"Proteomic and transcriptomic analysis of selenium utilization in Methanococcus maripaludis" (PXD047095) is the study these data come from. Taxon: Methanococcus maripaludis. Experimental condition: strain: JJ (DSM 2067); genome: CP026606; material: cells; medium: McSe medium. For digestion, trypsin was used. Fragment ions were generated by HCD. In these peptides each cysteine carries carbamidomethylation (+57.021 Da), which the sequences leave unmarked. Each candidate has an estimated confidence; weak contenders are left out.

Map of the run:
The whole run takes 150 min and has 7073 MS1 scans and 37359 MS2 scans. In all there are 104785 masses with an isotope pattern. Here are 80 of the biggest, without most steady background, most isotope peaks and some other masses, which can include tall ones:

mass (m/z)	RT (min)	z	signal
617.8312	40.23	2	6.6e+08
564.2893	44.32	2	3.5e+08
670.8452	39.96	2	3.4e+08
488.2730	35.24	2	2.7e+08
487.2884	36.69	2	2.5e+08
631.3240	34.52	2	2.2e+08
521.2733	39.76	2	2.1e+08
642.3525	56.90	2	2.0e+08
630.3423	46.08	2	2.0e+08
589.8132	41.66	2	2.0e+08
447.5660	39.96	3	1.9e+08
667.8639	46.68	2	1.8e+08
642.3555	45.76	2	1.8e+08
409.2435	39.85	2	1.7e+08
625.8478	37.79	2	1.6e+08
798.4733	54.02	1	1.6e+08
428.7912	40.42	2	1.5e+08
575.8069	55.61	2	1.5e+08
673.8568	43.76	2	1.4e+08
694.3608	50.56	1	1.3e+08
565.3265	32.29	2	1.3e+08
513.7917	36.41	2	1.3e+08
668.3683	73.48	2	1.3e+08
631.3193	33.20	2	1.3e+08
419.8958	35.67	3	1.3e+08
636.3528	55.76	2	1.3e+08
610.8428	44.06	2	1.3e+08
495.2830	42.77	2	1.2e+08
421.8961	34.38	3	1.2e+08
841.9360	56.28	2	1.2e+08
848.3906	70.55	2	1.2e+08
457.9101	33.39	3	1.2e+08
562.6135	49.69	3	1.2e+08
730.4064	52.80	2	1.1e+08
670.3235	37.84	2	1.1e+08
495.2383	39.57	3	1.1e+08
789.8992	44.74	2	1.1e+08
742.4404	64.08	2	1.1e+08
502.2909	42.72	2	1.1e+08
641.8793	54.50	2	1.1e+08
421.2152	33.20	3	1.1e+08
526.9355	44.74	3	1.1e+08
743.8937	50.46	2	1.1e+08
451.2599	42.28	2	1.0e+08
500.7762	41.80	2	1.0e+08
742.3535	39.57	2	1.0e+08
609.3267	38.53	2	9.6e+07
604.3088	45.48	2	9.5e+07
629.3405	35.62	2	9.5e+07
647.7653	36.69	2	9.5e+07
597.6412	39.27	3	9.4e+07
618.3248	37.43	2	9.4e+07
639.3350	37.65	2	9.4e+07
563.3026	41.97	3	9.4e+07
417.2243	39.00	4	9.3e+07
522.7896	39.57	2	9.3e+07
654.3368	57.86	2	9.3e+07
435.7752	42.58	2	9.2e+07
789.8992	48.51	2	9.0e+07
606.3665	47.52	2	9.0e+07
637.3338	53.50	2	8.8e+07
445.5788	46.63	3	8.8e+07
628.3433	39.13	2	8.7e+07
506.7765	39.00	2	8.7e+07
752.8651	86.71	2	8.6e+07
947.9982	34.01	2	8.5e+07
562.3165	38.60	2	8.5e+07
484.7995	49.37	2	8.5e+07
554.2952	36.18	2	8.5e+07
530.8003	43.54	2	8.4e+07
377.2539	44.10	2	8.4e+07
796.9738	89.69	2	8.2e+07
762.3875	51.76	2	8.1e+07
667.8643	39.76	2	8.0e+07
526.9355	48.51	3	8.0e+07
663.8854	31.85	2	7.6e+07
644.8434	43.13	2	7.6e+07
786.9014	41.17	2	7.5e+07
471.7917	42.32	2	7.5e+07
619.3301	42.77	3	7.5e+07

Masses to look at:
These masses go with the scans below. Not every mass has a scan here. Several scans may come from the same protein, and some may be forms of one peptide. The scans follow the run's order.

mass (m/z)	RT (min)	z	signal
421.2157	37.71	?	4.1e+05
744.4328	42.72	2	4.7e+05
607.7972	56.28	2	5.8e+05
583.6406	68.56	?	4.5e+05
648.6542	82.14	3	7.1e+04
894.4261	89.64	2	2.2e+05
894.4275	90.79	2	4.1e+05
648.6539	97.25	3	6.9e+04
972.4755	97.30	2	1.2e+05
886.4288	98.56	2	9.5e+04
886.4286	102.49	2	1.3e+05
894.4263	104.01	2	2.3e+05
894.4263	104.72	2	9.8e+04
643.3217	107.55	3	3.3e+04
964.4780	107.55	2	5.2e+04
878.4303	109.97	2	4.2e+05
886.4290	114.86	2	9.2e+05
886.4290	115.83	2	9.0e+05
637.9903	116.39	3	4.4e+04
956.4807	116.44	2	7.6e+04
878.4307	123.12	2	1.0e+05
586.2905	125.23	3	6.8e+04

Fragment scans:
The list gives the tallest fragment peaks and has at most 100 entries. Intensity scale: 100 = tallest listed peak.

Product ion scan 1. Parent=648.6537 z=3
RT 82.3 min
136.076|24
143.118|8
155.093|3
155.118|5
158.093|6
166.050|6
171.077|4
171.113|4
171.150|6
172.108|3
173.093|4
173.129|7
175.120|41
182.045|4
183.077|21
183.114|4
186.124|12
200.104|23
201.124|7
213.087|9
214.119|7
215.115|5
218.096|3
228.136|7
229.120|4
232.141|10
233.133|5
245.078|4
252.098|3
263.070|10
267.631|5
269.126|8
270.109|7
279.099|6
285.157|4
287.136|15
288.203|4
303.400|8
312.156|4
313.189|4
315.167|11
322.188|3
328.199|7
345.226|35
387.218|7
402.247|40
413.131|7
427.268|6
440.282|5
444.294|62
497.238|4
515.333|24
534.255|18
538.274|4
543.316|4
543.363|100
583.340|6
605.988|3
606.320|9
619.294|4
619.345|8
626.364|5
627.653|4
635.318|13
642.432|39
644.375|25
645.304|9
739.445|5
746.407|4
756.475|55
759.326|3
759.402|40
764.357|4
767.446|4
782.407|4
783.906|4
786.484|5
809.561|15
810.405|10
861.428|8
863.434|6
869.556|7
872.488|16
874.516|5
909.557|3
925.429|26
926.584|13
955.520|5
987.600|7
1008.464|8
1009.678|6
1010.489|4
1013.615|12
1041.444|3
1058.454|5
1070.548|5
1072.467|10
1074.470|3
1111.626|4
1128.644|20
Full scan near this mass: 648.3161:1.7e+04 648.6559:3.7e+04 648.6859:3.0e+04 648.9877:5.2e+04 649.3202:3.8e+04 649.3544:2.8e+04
Top hit: RVMM(+15.99)LYDM(+15.99)LDELGIGR
Chance of being right: 0.95
Also possible: RVM(+15.99)MLYDM(+15.99)LDELGIGR - 0.05
The doubt is over which residue is modified.
Ion assignments under the best match: 136.076 imm Y, 158.093 y1-NH3, 175.120 y1, 215.115 y2-NH3, 228.136 int GIG, 232.141 y2, 267.631 b4++, 315.167 b5-H2O++, 328.199 y3-NH3, 345.226 y3, 387.218 b3, 402.247 y4, 515.333 y5, 534.255 b4, 583.340 b5-CH4SO, 626.364 y6-H2O, 644.375 y6, 746.407 b6-CH4SO, 759.402 y7, 782.407 a6, 810.405 b6, 861.428 b7-CH4SO, 872.488 y8, 925.429 b7, 955.520 y9-CH4SO, 1008.464 b8-CH4SO, 1070.548 y10-CH4SO, 1072.467 b8

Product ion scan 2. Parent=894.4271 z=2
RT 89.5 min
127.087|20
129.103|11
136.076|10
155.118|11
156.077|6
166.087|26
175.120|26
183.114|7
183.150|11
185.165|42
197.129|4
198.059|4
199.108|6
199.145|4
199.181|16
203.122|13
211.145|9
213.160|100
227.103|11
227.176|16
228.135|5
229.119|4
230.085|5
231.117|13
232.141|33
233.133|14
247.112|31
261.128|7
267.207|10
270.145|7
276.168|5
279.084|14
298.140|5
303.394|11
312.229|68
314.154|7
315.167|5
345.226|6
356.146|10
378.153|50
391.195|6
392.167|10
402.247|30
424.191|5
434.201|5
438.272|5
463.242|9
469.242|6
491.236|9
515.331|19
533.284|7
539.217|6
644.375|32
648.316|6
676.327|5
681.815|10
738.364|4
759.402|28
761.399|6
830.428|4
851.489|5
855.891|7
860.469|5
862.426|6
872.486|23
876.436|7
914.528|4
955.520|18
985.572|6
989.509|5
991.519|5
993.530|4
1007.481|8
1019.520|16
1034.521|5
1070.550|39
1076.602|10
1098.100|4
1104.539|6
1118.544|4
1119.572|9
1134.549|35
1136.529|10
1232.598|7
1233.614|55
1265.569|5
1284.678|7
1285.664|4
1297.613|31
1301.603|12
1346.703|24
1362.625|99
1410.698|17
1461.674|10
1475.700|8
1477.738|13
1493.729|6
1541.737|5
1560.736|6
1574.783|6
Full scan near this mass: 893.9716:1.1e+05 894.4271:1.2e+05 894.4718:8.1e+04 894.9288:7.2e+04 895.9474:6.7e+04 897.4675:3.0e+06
Against scan 1, this peptide measures about 156.10 Da lighter. Shared peaks include that scan's y1, y2, y3, y4, y5, y6, y7 and y8. Shifted by that mass: that scan's b4 to 378.153 (b3 here).
Top hit: VM(+15.99)MLYDM(+15.99)LDELGIGR
Chance of being right: 0.95
Ion assignments: 136.076 imm Y, 175.120 y1, 183.114 b2-CH4SO, 228.135 int GIG, 232.141 y2, 247.112 b2, 314.154 b3-CH4SO, 345.226 y3, 378.153 b3, 392.167 int M(+15.99)ML, 402.247 y4, 463.242 a4, 491.236 b4, 515.331 y5, 539.217 int LYDM(+15.99), 644.375 y6, 759.402 y7, 862.426 precursor-CH4SO++, 872.486 y8, 955.520 y9-CH4SO, 1019.520 y9, 1070.550 y10-CH4SO, 1134.549 y10, 1233.614 y11-CH4SO, 1297.613 y11, 1346.703 y12-CH4SO, 1410.698 y12, 1477.738 y13-CH4SO, 1541.737 y13

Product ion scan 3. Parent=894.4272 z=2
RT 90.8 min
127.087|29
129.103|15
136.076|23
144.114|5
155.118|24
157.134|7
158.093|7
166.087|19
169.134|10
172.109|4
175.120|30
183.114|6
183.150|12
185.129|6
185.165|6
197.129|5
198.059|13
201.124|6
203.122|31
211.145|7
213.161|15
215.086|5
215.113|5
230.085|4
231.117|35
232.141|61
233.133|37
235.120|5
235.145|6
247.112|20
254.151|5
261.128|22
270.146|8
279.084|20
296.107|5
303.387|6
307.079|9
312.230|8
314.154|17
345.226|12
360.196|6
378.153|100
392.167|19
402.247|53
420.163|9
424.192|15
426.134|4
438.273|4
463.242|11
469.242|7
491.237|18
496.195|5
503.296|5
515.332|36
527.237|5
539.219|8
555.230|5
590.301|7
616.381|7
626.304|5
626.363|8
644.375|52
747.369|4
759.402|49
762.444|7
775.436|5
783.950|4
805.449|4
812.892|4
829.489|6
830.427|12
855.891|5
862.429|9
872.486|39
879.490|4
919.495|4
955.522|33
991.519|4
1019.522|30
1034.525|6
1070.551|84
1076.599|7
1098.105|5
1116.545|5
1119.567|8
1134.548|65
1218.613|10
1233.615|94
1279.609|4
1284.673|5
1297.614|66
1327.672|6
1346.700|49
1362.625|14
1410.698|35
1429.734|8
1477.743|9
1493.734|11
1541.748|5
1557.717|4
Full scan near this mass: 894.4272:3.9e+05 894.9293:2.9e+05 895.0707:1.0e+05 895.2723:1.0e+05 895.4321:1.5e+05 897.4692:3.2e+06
Same precursor as scan 2. Shared peaks include scan 2's y6, y7, y8, y9, y10, y11, y12 and y13.
Top hit: VM(+15.99)MLYDM(+15.99)LDELGIGR
Chance of being right: 0.85
Also possible: VMM(+15.99)LYDM(+15.99)LDELGIGR - 0.15
The doubt is over which residue is modified.
Ion assignments under the best match: 136.076 imm Y, 158.093 y1-NH3, 175.120 y1, 183.114 b2-CH4SO, 215.113 y2-NH3, 232.141 y2, 233.133 int M(+15.99)L-CO, 247.112 b2, 261.128 int M(+15.99)L, 279.084 int M(+15.99)M, 314.154 b3-CH4SO, 345.226 y3, 378.153 b3, 392.167 int M(+15.99)ML, 402.247 y4, 426.134 int YDM(+15.99), 463.242 a4, 491.237 b4, 515.332 y5, 539.219 int LYDM(+15.99), 555.230 int M(+15.99)MLY, 590.301 b5-CH4SO, 626.363 y6-H2O, 644.375 y6, 759.402 y7, 862.429 precursor-CH4SO++, 872.486 y8, 955.522 y9-CH4SO, 1019.522 y9, 1070.551 y10-CH4SO, 1116.545 y10-H2O, 1134.548 y10, 1233.615 y11-CH4SO, 1279.609 y11-H2O, 1297.614 y11, 1346.700 y12-CH4SO, 1410.698 y12, 1477.743 y13-CH4SO, 1541.748 y13

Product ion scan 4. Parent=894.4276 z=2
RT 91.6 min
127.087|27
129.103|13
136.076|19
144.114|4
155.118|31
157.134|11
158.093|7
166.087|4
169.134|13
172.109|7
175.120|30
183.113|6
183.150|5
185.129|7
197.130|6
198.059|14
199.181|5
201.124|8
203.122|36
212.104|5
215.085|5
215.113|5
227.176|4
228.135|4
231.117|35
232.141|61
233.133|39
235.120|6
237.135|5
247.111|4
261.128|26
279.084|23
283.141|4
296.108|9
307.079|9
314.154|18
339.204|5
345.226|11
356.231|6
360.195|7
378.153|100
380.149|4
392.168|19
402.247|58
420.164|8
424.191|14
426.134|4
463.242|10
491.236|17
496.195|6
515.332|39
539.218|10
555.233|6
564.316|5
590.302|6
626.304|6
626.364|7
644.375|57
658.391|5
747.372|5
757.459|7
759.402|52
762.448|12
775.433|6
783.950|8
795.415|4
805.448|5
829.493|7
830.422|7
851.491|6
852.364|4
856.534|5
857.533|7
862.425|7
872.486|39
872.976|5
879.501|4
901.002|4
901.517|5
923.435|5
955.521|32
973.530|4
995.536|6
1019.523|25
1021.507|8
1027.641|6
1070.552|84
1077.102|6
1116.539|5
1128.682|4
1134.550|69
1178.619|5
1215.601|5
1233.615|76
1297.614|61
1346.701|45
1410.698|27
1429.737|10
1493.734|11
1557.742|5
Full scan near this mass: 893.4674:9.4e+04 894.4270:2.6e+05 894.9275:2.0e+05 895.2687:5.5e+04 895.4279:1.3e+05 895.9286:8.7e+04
The same precursor as scan 3. A modification may sit on another residue here, which would move the fragments between the two sites. Recurring here: that scan's y5, y6, y7, y8, y9, y10, y11 and y12.
Top hit: VMM(+15.99)LYDM(+15.99)LDELGIGR
Chance of being right: 0.95
Ion assignments: 136.076 imm Y, 158.093 y1-NH3, 175.120 y1, 203.122 a2, 215.113 y2-NH3, 228.135 int GIG, 231.117 b2, 232.141 y2, 233.133 int M(+15.99)L-CO, 261.128 int M(+15.99)L, 279.084 int MM(+15.99), 314.154 b3-CH4SO, 345.226 y3, 378.153 b3, 392.168 int MM(+15.99)L, 402.247 y4, 424.191 int M(+15.99)LY, 426.134 int YDM(+15.99), 463.242 a4, 491.236 b4, 515.332 y5, 539.218 int M(+15.99)LYD, 555.233 int MM(+15.99)LY, 590.302 b5-CH4SO, 626.364 y6-H2O, 644.375 y6, 759.402 y7, 852.364 b7-CH4SO, 862.425 precursor-CH4SO++, 872.486 y8, 955.521 y9-CH4SO, 1019.523 y9, 1070.552 y10-CH4SO, 1116.539 y10-H2O, 1134.550 y10, 1233.615 y11-CH4SO, 1297.614 y11, 1346.701 y12-CH4SO, 1410.698 y12, 1493.734 y13-CH4SO, 1557.742 y13

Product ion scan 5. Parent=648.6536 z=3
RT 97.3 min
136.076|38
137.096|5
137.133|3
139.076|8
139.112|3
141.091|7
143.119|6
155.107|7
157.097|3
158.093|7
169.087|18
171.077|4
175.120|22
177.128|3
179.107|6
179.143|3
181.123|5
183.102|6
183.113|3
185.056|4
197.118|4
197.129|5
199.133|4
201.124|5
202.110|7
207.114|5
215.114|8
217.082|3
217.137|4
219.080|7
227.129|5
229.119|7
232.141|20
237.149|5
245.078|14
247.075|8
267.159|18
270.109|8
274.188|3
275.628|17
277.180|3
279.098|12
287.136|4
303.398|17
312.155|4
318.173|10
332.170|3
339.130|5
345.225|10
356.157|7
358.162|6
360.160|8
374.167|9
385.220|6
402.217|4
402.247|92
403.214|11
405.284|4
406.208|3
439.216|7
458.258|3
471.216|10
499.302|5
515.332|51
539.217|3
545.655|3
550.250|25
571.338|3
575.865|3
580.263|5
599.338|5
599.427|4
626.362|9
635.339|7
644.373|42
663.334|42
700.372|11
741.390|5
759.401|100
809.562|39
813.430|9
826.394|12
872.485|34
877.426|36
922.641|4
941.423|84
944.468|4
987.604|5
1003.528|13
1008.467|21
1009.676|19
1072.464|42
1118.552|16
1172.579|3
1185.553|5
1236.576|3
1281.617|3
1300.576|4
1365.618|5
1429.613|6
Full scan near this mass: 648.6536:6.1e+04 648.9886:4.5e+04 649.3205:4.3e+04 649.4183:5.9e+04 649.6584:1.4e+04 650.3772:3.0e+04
Same precursor as scan 1, but 15 min later. A modification may sit on another residue here, which would move the fragments between the two sites. Shared peaks include that scan's y1, y2, y3, y4, y5, y6, y7 and y8.
Top hit: RVM(+15.99)M(+15.99)LYDMLDELGIGR
Chance of being right: 0.99
Ion assignments: 136.076 imm Y, 158.093 y1-NH3, 175.120 y1, 201.124 int LD-CO, 202.110 b3++, 215.114 y2-NH3, 217.082 int DE-CO, 219.080 int DM-CO, 229.119 int LD, 232.141 y2, 245.078 int DE, 247.075 int DM, 275.628 b4++, 279.098 int YD, 332.170 b5++, 345.225 y3, 358.162 int LDE, 360.160 int DML, 385.220 y4-NH3, 402.247 y4, 403.214 b3, 471.216 b7++, 515.332 y5, 539.217 int M(+15.99)LYD, 550.250 b4, 599.338 b5-CH4SO, 626.362 y6-H2O, 635.339 a5, 644.373 y6, 663.334 b5, 741.390 y7-H2O, 759.401 y7, 826.394 b6, 872.485 y8, 877.426 b7-CH4SO, 941.423 b7, 1003.528 y9, 1008.467 b8-CH4SO, 1072.464 b8, 1118.552 y10, 1185.553 b9, 1236.576 b10-CH4SO, 1281.617 y11, 1300.576 b10, 1365.618 b11-CH4SO, 1429.613 b11

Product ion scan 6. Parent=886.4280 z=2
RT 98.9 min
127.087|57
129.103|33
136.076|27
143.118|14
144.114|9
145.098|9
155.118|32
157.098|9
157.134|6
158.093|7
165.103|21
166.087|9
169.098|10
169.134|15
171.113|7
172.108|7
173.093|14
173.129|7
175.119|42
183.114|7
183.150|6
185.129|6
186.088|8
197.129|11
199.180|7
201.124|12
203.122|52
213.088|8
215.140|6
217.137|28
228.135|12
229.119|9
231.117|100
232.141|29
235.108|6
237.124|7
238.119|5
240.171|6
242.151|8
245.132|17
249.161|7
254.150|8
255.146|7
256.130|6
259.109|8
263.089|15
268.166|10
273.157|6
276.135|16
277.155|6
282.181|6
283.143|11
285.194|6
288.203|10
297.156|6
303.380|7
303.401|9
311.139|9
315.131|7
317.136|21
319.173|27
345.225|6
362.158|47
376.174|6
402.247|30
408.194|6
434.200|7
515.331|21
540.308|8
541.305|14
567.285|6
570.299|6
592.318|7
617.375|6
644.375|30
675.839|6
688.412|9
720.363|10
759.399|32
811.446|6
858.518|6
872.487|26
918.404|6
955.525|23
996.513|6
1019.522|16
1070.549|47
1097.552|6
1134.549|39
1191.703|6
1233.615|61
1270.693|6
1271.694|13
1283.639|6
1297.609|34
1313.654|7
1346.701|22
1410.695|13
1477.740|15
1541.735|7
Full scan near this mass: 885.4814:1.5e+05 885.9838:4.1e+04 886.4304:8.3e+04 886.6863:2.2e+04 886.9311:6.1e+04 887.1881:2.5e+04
Against scan 2, the neutral mass is about 16.00 Da lighter. Recurring here: that scan's y6, y7, y8, y9, y10, y11, y12 and y13. Moved by the same mass: scan 2's b2 to 231.117, b3 to 362.158.
Top hit: VMMLYDM(+15.99)LDELGIGR
Chance of being right: 0.99
Ion assignments: 136.076 imm Y, 158.093 y1-NH3, 175.119 y1, 203.122 a2, 228.135 int GIG, 231.117 b2, 232.141 y2, 345.225 y3, 362.158 b3, 376.174 int MML, 402.247 y4, 408.194 int MLY, 515.331 y5, 644.375 y6, 759.399 y7, 872.487 y8, 955.525 y9-CH4SO, 1019.522 y9, 1070.549 y10-CH4SO, 1134.549 y10, 1233.615 y11-CH4SO, 1297.609 y11, 1346.701 y12-CH4SO, 1410.695 y12, 1477.740 y13-CH4SO, 1541.735 y13

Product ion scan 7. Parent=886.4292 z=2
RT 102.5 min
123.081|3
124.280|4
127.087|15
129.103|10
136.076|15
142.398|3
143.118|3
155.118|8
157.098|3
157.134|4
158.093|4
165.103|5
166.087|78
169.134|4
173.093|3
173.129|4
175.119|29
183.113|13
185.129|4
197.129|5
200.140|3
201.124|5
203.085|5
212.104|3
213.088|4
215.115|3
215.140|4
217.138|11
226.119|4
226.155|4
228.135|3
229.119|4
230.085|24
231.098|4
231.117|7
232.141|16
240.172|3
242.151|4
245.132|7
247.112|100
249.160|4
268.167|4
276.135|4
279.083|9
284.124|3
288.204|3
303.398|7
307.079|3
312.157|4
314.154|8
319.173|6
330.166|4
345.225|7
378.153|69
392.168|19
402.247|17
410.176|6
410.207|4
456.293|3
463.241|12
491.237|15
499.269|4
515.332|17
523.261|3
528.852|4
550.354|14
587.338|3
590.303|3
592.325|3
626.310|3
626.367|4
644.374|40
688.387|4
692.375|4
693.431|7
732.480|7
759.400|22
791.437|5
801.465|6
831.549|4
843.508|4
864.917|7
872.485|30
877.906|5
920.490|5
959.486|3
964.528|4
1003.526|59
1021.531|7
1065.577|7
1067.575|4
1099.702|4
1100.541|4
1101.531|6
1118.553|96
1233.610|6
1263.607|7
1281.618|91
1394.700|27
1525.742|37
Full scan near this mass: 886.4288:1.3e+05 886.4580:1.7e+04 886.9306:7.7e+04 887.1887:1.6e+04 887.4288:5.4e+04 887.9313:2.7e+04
The same precursor as scan 6, but 4 min later. A modification may sit on another residue here, which would move the fragments between the two sites. Shared peaks include that scan's y1, y2, y3, y4, y5, y6, y7 and y8.
Top hit: VM(+15.99)MLYDMLDELGIGR
Chance of being right: 0.99
Ion assignments: 136.076 imm Y, 158.093 y1-NH3, 175.119 y1, 183.113 b2-CH4SO, 201.124 int LD-CO, 215.115 y2-NH3, 217.138 int ML-CO, 228.135 int GIG, 229.119 int LD, 232.141 y2, 245.132 int ML, 247.112 b2, 279.083 int M(+15.99)M, 314.154 b3-CH4SO, 345.225 y3, 378.153 b3, 392.168 int M(+15.99)ML, 402.247 y4, 463.241 a4, 491.237 b4, 515.332 y5, 590.303 b5-CH4SO, 626.367 y6-H2O, 644.374 y6, 759.400 y7, 872.485 y8, 877.906 precursor-NH3++, 1003.526 y9, 1100.541 y10-H2O, 1101.531 y10-NH3, 1118.553 y10, 1263.607 y11-H2O, 1281.618 y11, 1394.700 y12, 1525.742 y13

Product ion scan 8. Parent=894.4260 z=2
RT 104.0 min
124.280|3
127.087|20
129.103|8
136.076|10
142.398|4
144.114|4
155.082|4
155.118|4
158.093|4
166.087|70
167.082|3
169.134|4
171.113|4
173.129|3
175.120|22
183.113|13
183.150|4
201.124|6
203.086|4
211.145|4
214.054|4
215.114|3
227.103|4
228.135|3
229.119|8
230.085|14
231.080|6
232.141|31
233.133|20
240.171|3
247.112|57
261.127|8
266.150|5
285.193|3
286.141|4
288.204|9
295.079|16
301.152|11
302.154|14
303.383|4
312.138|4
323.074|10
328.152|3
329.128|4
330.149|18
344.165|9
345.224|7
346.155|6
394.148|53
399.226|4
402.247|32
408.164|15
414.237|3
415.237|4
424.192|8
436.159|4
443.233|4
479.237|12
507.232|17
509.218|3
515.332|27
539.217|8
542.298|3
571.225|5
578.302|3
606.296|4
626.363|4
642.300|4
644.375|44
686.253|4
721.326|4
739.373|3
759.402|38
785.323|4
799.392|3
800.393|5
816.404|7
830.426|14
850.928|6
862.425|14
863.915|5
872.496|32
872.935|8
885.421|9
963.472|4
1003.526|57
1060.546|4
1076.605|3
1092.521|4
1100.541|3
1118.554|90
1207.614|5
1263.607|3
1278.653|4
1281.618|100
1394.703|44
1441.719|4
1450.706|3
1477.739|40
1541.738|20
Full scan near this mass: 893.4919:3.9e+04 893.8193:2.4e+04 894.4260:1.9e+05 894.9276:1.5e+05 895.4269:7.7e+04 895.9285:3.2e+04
The same precursor as scan 2, but 15 min later. A modification may sit on another residue here, which would move the fragments between the two sites. Recurring here: that scan's y1, y2, y3, y4, y5, y6, y7 and y13.
Top hit: VM(+15.99)M(+15.99)LYDMLDELGIGR
Chance of being right: 0.99
Ion assignments: 136.076 imm Y, 158.093 y1-NH3, 171.113 int LG, 175.120 y1, 183.113 b2-CH4SO, 201.124 int LD-CO, 215.114 y2-NH3, 228.135 int GIG, 229.119 int LD, 232.141 y2, 233.133 int M(+15.99)L-CO, 247.112 b2, 261.127 int M(+15.99)L, 295.079 int M(+15.99)M(+15.99), 330.149 b3-CH4SO, 345.224 y3, 394.148 b3, 402.247 y4, 408.164 int M(+15.99)M(+15.99)L, 424.192 int M(+15.99)LY, 443.233 b4-CH4SO, 479.237 a4, 507.232 b4, 515.332 y5, 539.217 int M(+15.99)LYD, 571.225 int M(+15.99)M(+15.99)LY, 606.296 b5-CH4SO, 626.363 y6-H2O, 644.375 y6, 721.326 b6-CH4SO, 759.402 y7, 785.323 b6, 862.425 precursor-CH4SO++, 885.421 precursor-H2O++, 1003.526 y9, 1100.541 y10-H2O, 1118.554 y10, 1263.607 y11-H2O, 1281.618 y11, 1394.703 y12, 1477.739 y13-CH4SO, 1541.738 y13

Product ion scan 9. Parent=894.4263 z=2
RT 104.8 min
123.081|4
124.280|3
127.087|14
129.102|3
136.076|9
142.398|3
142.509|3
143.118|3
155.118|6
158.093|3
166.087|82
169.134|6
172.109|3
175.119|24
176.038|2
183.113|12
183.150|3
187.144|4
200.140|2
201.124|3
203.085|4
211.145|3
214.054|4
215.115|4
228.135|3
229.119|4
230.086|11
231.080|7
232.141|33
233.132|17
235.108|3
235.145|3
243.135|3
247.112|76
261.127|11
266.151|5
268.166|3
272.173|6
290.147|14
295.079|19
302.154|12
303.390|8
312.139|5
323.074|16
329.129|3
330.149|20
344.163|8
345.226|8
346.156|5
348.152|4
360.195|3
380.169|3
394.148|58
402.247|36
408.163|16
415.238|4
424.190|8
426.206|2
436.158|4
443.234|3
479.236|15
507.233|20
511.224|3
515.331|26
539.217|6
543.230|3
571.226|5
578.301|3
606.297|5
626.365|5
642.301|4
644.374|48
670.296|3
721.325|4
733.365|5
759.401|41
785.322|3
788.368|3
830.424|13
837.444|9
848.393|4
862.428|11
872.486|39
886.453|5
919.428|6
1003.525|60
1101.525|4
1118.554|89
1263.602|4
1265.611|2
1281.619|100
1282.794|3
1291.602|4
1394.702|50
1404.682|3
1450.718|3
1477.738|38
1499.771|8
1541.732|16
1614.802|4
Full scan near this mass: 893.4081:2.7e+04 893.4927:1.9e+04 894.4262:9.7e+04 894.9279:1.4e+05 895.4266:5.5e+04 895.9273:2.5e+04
Same precursor as scan 8. Recurring here: that scan's y5, y6, y7, y9, y10, y11, y12 and y13.
Top hit: VM(+15.99)M(+15.99)LYDMLDELGIGR
Chance of being right: 0.99
Ion assignments: 136.076 imm Y, 158.093 y1-NH3, 175.119 y1, 183.113 b2-CH4SO, 201.124 int LD-CO, 215.115 y2-NH3, 228.135 int GIG, 229.119 int LD, 232.141 y2, 233.132 int M(+15.99)L-CO, 243.135 int EL, 247.112 b2, 261.127 int M(+15.99)L, 295.079 int M(+15.99)M(+15.99), 330.149 b3-CH4SO, 345.226 y3, 394.148 b3, 402.247 y4, 408.163 int M(+15.99)M(+15.99)L, 424.190 int M(+15.99)LY, 443.234 b4-CH4SO, 479.236 a4, 507.233 b4, 515.331 y5, 539.217 int M(+15.99)LYD, 571.226 int M(+15.99)M(+15.99)LY, 606.297 b5-CH4SO, 626.365 y6-H2O, 642.301 a5, 644.374 y6, 670.296 b5, 721.325 b6-CH4SO, 759.401 y7, 785.322 b6, 862.428 precursor-CH4SO++, 872.486 y8, 1003.525 y9, 1101.525 y10-NH3, 1118.554 y10, 1263.602 y11-H2O, 1281.619 y11, 1394.702 y12, 1477.738 y13-CH4SO, 1541.732 y13

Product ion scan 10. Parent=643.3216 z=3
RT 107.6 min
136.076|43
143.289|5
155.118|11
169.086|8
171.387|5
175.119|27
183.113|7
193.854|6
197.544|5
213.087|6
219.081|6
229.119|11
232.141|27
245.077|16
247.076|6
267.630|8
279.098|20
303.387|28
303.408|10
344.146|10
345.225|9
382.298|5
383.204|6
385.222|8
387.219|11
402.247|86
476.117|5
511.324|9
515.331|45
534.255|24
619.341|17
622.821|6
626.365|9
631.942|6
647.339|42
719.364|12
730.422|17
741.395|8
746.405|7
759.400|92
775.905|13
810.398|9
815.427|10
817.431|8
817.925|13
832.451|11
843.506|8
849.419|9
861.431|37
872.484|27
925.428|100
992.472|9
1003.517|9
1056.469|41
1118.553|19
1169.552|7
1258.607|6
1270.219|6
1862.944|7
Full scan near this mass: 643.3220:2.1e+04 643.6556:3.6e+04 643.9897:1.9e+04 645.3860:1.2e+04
Against scan 5, this peptide measures about 16.00 Da lighter. Recurring here: that scan's y2, y3, y4, y5, y7, y8, y9 and y10. Shifted by that mass, divided by the ion's charge: scan 5's b3 to 387.219, b4 to 534.255, b4++ to 267.630, b5 to 647.339, b6 to 810.398.
Top hit: RVMM(+15.99)LYDMLDELGIGR
Chance of being right: 0.90
Also possible: RVM(+15.99)MLYDMLDELGIGR - 0.05
The doubt is over which residue is modified.
Ion assignments under the best match: 136.076 imm Y, 175.119 y1, 219.081 int DM-CO, 229.119 int LD, 232.141 y2, 245.077 int DE, 247.076 int DM, 267.630 b4++, 279.098 int YD, 345.225 y3, 385.222 y4-NH3, 387.219 b3, 402.247 y4, 515.331 y5, 534.255 b4, 619.341 a5, 626.365 y6-H2O, 647.339 b5, 741.395 y7-H2O, 746.405 b6-CH4SO, 759.400 y7, 810.398 b6, 861.431 b7-CH4SO, 872.484 y8, 925.428 b7, 992.472 b8-CH4SO, 1003.517 y9, 1056.469 b8, 1118.553 y10, 1169.552 b9

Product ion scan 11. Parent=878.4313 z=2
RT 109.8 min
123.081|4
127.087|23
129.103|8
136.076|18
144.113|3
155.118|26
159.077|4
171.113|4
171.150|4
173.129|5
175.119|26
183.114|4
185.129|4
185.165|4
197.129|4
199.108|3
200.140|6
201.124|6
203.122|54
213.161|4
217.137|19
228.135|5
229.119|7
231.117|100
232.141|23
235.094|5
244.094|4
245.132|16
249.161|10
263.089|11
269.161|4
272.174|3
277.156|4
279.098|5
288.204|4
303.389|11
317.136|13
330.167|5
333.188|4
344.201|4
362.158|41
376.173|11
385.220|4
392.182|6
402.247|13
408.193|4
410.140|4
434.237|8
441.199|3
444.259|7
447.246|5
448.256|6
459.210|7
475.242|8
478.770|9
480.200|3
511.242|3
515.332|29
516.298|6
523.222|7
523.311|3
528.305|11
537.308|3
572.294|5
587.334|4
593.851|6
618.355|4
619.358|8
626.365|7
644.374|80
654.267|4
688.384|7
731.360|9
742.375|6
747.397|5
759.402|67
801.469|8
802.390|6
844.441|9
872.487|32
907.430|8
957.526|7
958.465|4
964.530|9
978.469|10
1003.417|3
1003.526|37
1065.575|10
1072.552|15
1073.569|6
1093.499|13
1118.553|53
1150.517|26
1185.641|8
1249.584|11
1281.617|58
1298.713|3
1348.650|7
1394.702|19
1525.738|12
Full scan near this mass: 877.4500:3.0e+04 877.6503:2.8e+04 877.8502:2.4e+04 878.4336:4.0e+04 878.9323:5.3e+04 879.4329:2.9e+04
Relative to scan 6, the neutral mass is about 15.99 Da lighter. The peaks in common include that scan's b3, y1, y2, y4, y5, y6, y7 and y8. Moved by the same mass: that scan's y9 to 1003.526, y10 to 1118.553, y11 to 1281.617, y12 to 1394.702, y13 to 1525.738.
Top hit: VMMLYDMLDELGIGR
Chance of being right: 0.99
Ion assignments: 136.076 imm Y, 171.113 int LG, 175.119 y1, 201.124 int LD-CO, 203.122 a2, 217.137 int ML-CO, 228.135 int GIG, 229.119 int LD, 231.117 b2, 232.141 y2, 235.094 int MM-CO, 245.132 int ML, 249.161 int LY-CO, 263.089 int MM, 277.156 int LY, 279.098 int YD, 362.158 b3, 376.173 int MML, 385.220 y4-NH3, 392.182 int LYD, 402.247 y4, 408.193 int MLY, 410.140 int YDM, 447.246 a4, 475.242 b4, 515.332 y5, 523.222 int MLYD, 626.365 y6-H2O, 644.374 y6, 742.375 y7-NH3, 759.402 y7, 872.487 y8, 1003.526 y9, 1118.553 y10, 1281.617 y11, 1394.702 y12, 1525.738 y13

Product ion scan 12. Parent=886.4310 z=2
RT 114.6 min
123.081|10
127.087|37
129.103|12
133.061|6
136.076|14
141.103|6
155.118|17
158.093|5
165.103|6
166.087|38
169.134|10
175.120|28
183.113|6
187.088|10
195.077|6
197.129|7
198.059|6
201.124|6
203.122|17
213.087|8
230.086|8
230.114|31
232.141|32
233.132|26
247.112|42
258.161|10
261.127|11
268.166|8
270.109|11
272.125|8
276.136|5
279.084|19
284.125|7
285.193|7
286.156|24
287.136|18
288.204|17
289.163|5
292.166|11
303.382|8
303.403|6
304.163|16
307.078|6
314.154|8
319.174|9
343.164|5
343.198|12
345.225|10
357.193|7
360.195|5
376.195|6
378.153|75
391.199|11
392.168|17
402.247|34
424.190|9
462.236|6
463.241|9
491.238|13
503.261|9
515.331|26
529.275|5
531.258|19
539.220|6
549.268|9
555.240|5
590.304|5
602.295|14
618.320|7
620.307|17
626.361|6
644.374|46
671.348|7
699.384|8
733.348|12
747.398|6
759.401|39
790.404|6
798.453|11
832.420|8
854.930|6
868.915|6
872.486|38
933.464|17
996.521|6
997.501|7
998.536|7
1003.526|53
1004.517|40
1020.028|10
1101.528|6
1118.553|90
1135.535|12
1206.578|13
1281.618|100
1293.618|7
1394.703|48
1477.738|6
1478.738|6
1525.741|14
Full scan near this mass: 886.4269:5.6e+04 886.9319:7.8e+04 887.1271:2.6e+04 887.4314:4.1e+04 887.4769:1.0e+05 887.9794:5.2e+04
The same precursor as scan 7, but 12 min later. Recurring here: scan 7's y6, y7, y8, y9, y10, y11, y12 and y13.
Top hit: VM(+15.99)MLYDMLDELGIGR
Chance of being right: 0.99
Ion assignments: 136.076 imm Y, 158.093 y1-NH3, 175.120 y1, 183.113 b2-CH4SO, 232.141 y2, 247.112 b2, 279.084 int M(+15.99)M, 314.154 b3-CH4SO, 345.225 y3, 378.153 b3, 392.168 int M(+15.99)ML, 402.247 y4, 463.241 a4, 491.238 b4, 515.331 y5, 590.304 b5-CH4SO, 626.361 y6-H2O, 644.374 y6, 759.401 y7, 872.486 y8, 1003.526 y9, 1101.528 y10-NH3, 1118.553 y10, 1281.618 y11, 1394.703 y12, 1525.741 y13

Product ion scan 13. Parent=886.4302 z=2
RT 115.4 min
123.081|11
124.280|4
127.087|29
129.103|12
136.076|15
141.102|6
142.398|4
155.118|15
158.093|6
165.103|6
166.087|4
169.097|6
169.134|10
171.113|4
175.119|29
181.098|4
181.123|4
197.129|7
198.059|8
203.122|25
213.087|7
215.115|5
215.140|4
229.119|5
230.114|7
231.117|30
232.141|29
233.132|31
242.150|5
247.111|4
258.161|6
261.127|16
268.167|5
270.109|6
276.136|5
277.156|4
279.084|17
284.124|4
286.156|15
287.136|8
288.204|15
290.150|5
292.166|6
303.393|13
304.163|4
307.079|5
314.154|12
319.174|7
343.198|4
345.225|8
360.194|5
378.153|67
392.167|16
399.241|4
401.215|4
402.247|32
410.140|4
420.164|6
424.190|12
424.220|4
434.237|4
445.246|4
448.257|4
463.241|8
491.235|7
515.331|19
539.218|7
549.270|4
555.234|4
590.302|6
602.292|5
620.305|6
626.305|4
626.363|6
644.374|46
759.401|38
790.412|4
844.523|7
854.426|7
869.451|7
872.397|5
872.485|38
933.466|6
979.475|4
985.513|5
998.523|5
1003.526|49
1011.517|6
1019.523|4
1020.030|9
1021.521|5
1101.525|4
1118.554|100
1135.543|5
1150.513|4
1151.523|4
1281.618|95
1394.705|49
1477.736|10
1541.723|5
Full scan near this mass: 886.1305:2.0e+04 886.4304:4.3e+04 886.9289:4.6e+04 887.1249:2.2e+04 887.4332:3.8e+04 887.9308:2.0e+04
Same precursor as scan 12. A modification may sit on another residue here, which would move the fragments between the two sites. Recurring here: scan 12's y5, y6, y7, y8, y9, y10, y11 and y12.
Top hit: VMM(+15.99)LYDMLDELGIGR
Chance of being right: 0.98
Ion assignments: 136.076 imm Y, 158.093 y1-NH3, 171.113 int LG, 175.119 y1, 203.122 a2, 215.115 y2-NH3, 229.119 int LD, 231.117 b2, 232.141 y2, 233.132 int M(+15.99)L-CO, 261.127 int M(+15.99)L, 277.156 int LY, 279.084 int MM(+15.99), 314.154 b3-CH4SO, 345.225 y3, 378.153 b3, 392.167 int MM(+15.99)L, 402.247 y4, 410.140 int YDM, 424.190 int M(+15.99)LY, 463.241 a4, 491.235 b4, 515.331 y5, 539.218 int M(+15.99)LYD, 555.234 int MM(+15.99)LY, 590.302 b5-CH4SO, 626.363 y6-H2O, 644.374 y6, 759.401 y7, 854.426 precursor-CH4SO++, 872.485 y8, 985.513 y9-H2O, 1003.526 y9, 1101.525 y10-NH3, 1118.554 y10, 1281.618 y11, 1394.705 y12, 1477.736 y13-CH4SO

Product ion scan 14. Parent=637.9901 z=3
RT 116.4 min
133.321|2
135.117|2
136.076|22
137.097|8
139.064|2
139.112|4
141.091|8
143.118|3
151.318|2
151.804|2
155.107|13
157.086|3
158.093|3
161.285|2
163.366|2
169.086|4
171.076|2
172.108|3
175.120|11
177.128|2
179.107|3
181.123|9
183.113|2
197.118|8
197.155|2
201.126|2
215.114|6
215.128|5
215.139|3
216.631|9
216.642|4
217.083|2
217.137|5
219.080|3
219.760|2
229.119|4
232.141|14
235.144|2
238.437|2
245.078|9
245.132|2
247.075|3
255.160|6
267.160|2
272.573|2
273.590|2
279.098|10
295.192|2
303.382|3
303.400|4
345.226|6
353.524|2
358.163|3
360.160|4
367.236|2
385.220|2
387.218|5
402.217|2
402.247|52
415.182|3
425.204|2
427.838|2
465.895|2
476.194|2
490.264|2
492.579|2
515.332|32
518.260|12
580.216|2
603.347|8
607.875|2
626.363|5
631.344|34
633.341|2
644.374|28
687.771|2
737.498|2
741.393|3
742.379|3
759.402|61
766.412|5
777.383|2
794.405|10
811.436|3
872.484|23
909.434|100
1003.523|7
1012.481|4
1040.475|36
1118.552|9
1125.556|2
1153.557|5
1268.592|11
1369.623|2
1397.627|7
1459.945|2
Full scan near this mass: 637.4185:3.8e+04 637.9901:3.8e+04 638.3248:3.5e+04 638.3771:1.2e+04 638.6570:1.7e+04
Compared with scan 10, the neutral mass is about 15.99 Da lighter. Shared peaks include that scan's y2, y3, y4, y5, y7, y8, y9 and y10. Shifted by that mass: that scan's b4 to 518.260, b5 to 631.344, b6 to 794.405, b7 to 909.434, b8 to 1040.475.
Top hit: RVMMLYDMLDELGIGR
Chance of being right: 0.99
Ion assignments: 136.076 imm Y, 158.093 y1-NH3, 175.120 y1, 201.126 int LD-CO, 215.114 y2-NH3, 217.083 int DE-CO, 217.137 int ML-CO, 219.080 int DM-CO, 229.119 int LD, 232.141 y2, 245.078 int DE, 245.132 int ML, 247.075 int DM, 279.098 int YD, 345.226 y3, 358.163 int LDE, 360.160 int DML, 385.220 y4-NH3, 387.218 b3, 402.247 y4, 415.182 int DELG, 490.264 a4, 515.332 y5, 518.260 b4, 603.347 a5, 626.363 y6-H2O, 631.344 b5, 644.374 y6, 741.393 y7-H2O, 742.379 y7-NH3, 759.402 y7, 766.412 a6, 777.383 b6-NH3, 794.405 b6, 872.484 y8, 909.434 b7, 1003.523 y9, 1012.481 a8, 1040.475 b8, 1118.552 y10, 1153.557 b9, 1268.592 b10, 1397.627 b11

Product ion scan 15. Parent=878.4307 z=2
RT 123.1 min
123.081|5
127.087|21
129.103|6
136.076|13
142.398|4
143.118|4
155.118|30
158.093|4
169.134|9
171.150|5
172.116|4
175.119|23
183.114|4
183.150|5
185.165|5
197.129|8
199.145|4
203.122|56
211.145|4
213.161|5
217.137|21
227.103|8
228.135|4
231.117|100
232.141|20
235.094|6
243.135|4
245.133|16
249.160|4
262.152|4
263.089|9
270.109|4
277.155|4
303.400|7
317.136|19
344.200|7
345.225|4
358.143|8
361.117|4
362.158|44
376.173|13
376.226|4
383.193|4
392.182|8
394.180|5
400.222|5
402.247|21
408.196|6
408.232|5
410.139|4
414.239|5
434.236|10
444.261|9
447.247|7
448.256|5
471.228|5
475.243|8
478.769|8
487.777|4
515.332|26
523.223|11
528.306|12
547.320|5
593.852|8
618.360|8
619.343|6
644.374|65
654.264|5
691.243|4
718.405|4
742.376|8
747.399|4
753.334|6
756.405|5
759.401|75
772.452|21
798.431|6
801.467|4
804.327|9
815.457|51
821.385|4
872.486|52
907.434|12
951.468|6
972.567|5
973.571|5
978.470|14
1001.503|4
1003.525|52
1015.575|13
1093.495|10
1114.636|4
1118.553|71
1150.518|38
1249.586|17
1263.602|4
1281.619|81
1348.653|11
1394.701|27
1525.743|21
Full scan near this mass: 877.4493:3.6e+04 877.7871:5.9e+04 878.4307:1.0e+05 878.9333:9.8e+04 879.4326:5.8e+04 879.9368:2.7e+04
Same precursor as scan 11, but 13 min later. Shared peaks include that scan's y6, y7, y8, y9, y10, y11, y12 and y13.
Top hit: VMMLYDMLDELGIGR
Chance of being right: 0.99
Ion assignments: 136.076 imm Y, 158.093 y1-NH3, 175.119 y1, 203.122 a2, 217.137 int ML-CO, 228.135 int GIG, 231.117 b2, 232.141 y2, 235.094 int MM-CO, 243.135 int EL, 245.133 int ML, 249.160 int LY-CO, 263.089 int MM, 277.155 int LY, 345.225 y3, 362.158 b3, 376.173 int MML, 392.182 int LYD, 402.247 y4, 408.196 int MLY, 410.139 int YDM, 447.247 a4, 475.243 b4, 515.332 y5, 523.223 int MLYD, 644.374 y6, 742.376 y7-NH3, 753.334 b6, 759.401 y7, 872.486 y8, 1003.525 y9, 1118.553 y10, 1263.602 y11-H2O, 1281.619 y11, 1394.701 y12, 1525.743 y13

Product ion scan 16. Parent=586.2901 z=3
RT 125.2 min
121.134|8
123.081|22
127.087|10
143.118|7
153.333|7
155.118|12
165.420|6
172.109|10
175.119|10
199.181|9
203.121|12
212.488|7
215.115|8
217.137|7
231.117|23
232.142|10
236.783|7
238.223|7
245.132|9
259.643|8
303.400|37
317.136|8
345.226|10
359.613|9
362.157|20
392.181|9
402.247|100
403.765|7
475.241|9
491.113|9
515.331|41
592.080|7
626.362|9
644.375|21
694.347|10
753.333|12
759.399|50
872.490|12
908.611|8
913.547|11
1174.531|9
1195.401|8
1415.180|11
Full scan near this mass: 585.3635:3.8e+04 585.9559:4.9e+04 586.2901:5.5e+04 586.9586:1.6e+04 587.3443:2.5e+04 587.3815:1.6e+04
Top hit: VMMLYDMLDELGIGR as its M+1 isotope
Chance of being right: 0.99
Ion assignments: 175.119 y1, 203.121 a2, 215.115 y2-NH3, 217.137 int ML-CO, 231.117 b2, 232.142 y2, 245.132 int ML, 345.226 y3, 362.157 b3, 392.181 int LYD, 402.247 y4, 475.241 b4, 515.331 y5, 626.362 y6-H2O, 644.375 y6, 753.333 b6, 759.399 y7, 872.490 y8

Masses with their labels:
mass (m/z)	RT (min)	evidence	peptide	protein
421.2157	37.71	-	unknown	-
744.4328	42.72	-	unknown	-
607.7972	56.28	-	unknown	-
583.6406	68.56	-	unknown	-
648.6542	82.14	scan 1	RVMM(+15.99)LYDM(+15.99)LDELGIGR (site uncertain)	vhcD
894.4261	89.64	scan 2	VM(+15.99)MLYDM(+15.99)LDELGIGR	vhcD
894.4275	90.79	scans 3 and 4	VMM(+15.99)LYDM(+15.99)LDELGIGR	vhcD
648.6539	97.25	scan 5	RVM(+15.99)M(+15.99)LYDMLDELGIGR	vhcD
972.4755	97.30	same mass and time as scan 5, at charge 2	RVM(+15.99)M(+15.99)LYDMLDELGIGR	vhcD
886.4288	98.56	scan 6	VMMLYDM(+15.99)LDELGIGR	vhcD
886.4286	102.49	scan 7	VM(+15.99)MLYDMLDELGIGR	vhcD
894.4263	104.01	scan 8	VM(+15.99)M(+15.99)LYDMLDELGIGR	vhcD
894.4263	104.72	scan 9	VM(+15.99)M(+15.99)LYDMLDELGIGR	vhcD
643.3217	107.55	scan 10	RVMM(+15.99)LYDMLDELGIGR (site uncertain)	vhcD
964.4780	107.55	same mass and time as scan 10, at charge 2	RVMM(+15.99)LYDMLDELGIGR (site uncertain)	vhcD
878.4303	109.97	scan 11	VMMLYDMLDELGIGR	vhcD
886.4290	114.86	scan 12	VM(+15.99)MLYDMLDELGIGR	vhcD
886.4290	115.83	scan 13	VMM(+15.99)LYDMLDELGIGR	vhcD
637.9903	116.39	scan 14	RVMMLYDMLDELGIGR	vhcD
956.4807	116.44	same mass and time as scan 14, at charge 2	RVMMLYDMLDELGIGR	vhcD
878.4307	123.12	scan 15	VMMLYDMLDELGIGR	vhcD
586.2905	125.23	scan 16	VMMLYDMLDELGIGR as its M+1 isotope	vhcD

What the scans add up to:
- Scans 1, 2, 3, 4, 5, 6, 7, 8, 9, 10, 11, 12, 13, 14, 15 and 16: 2 peptides of Hydrogenase iron-sulfur subunit (vhcD, A0A2L1C8B3). These scans cover residues 85-100 of its 140 residues.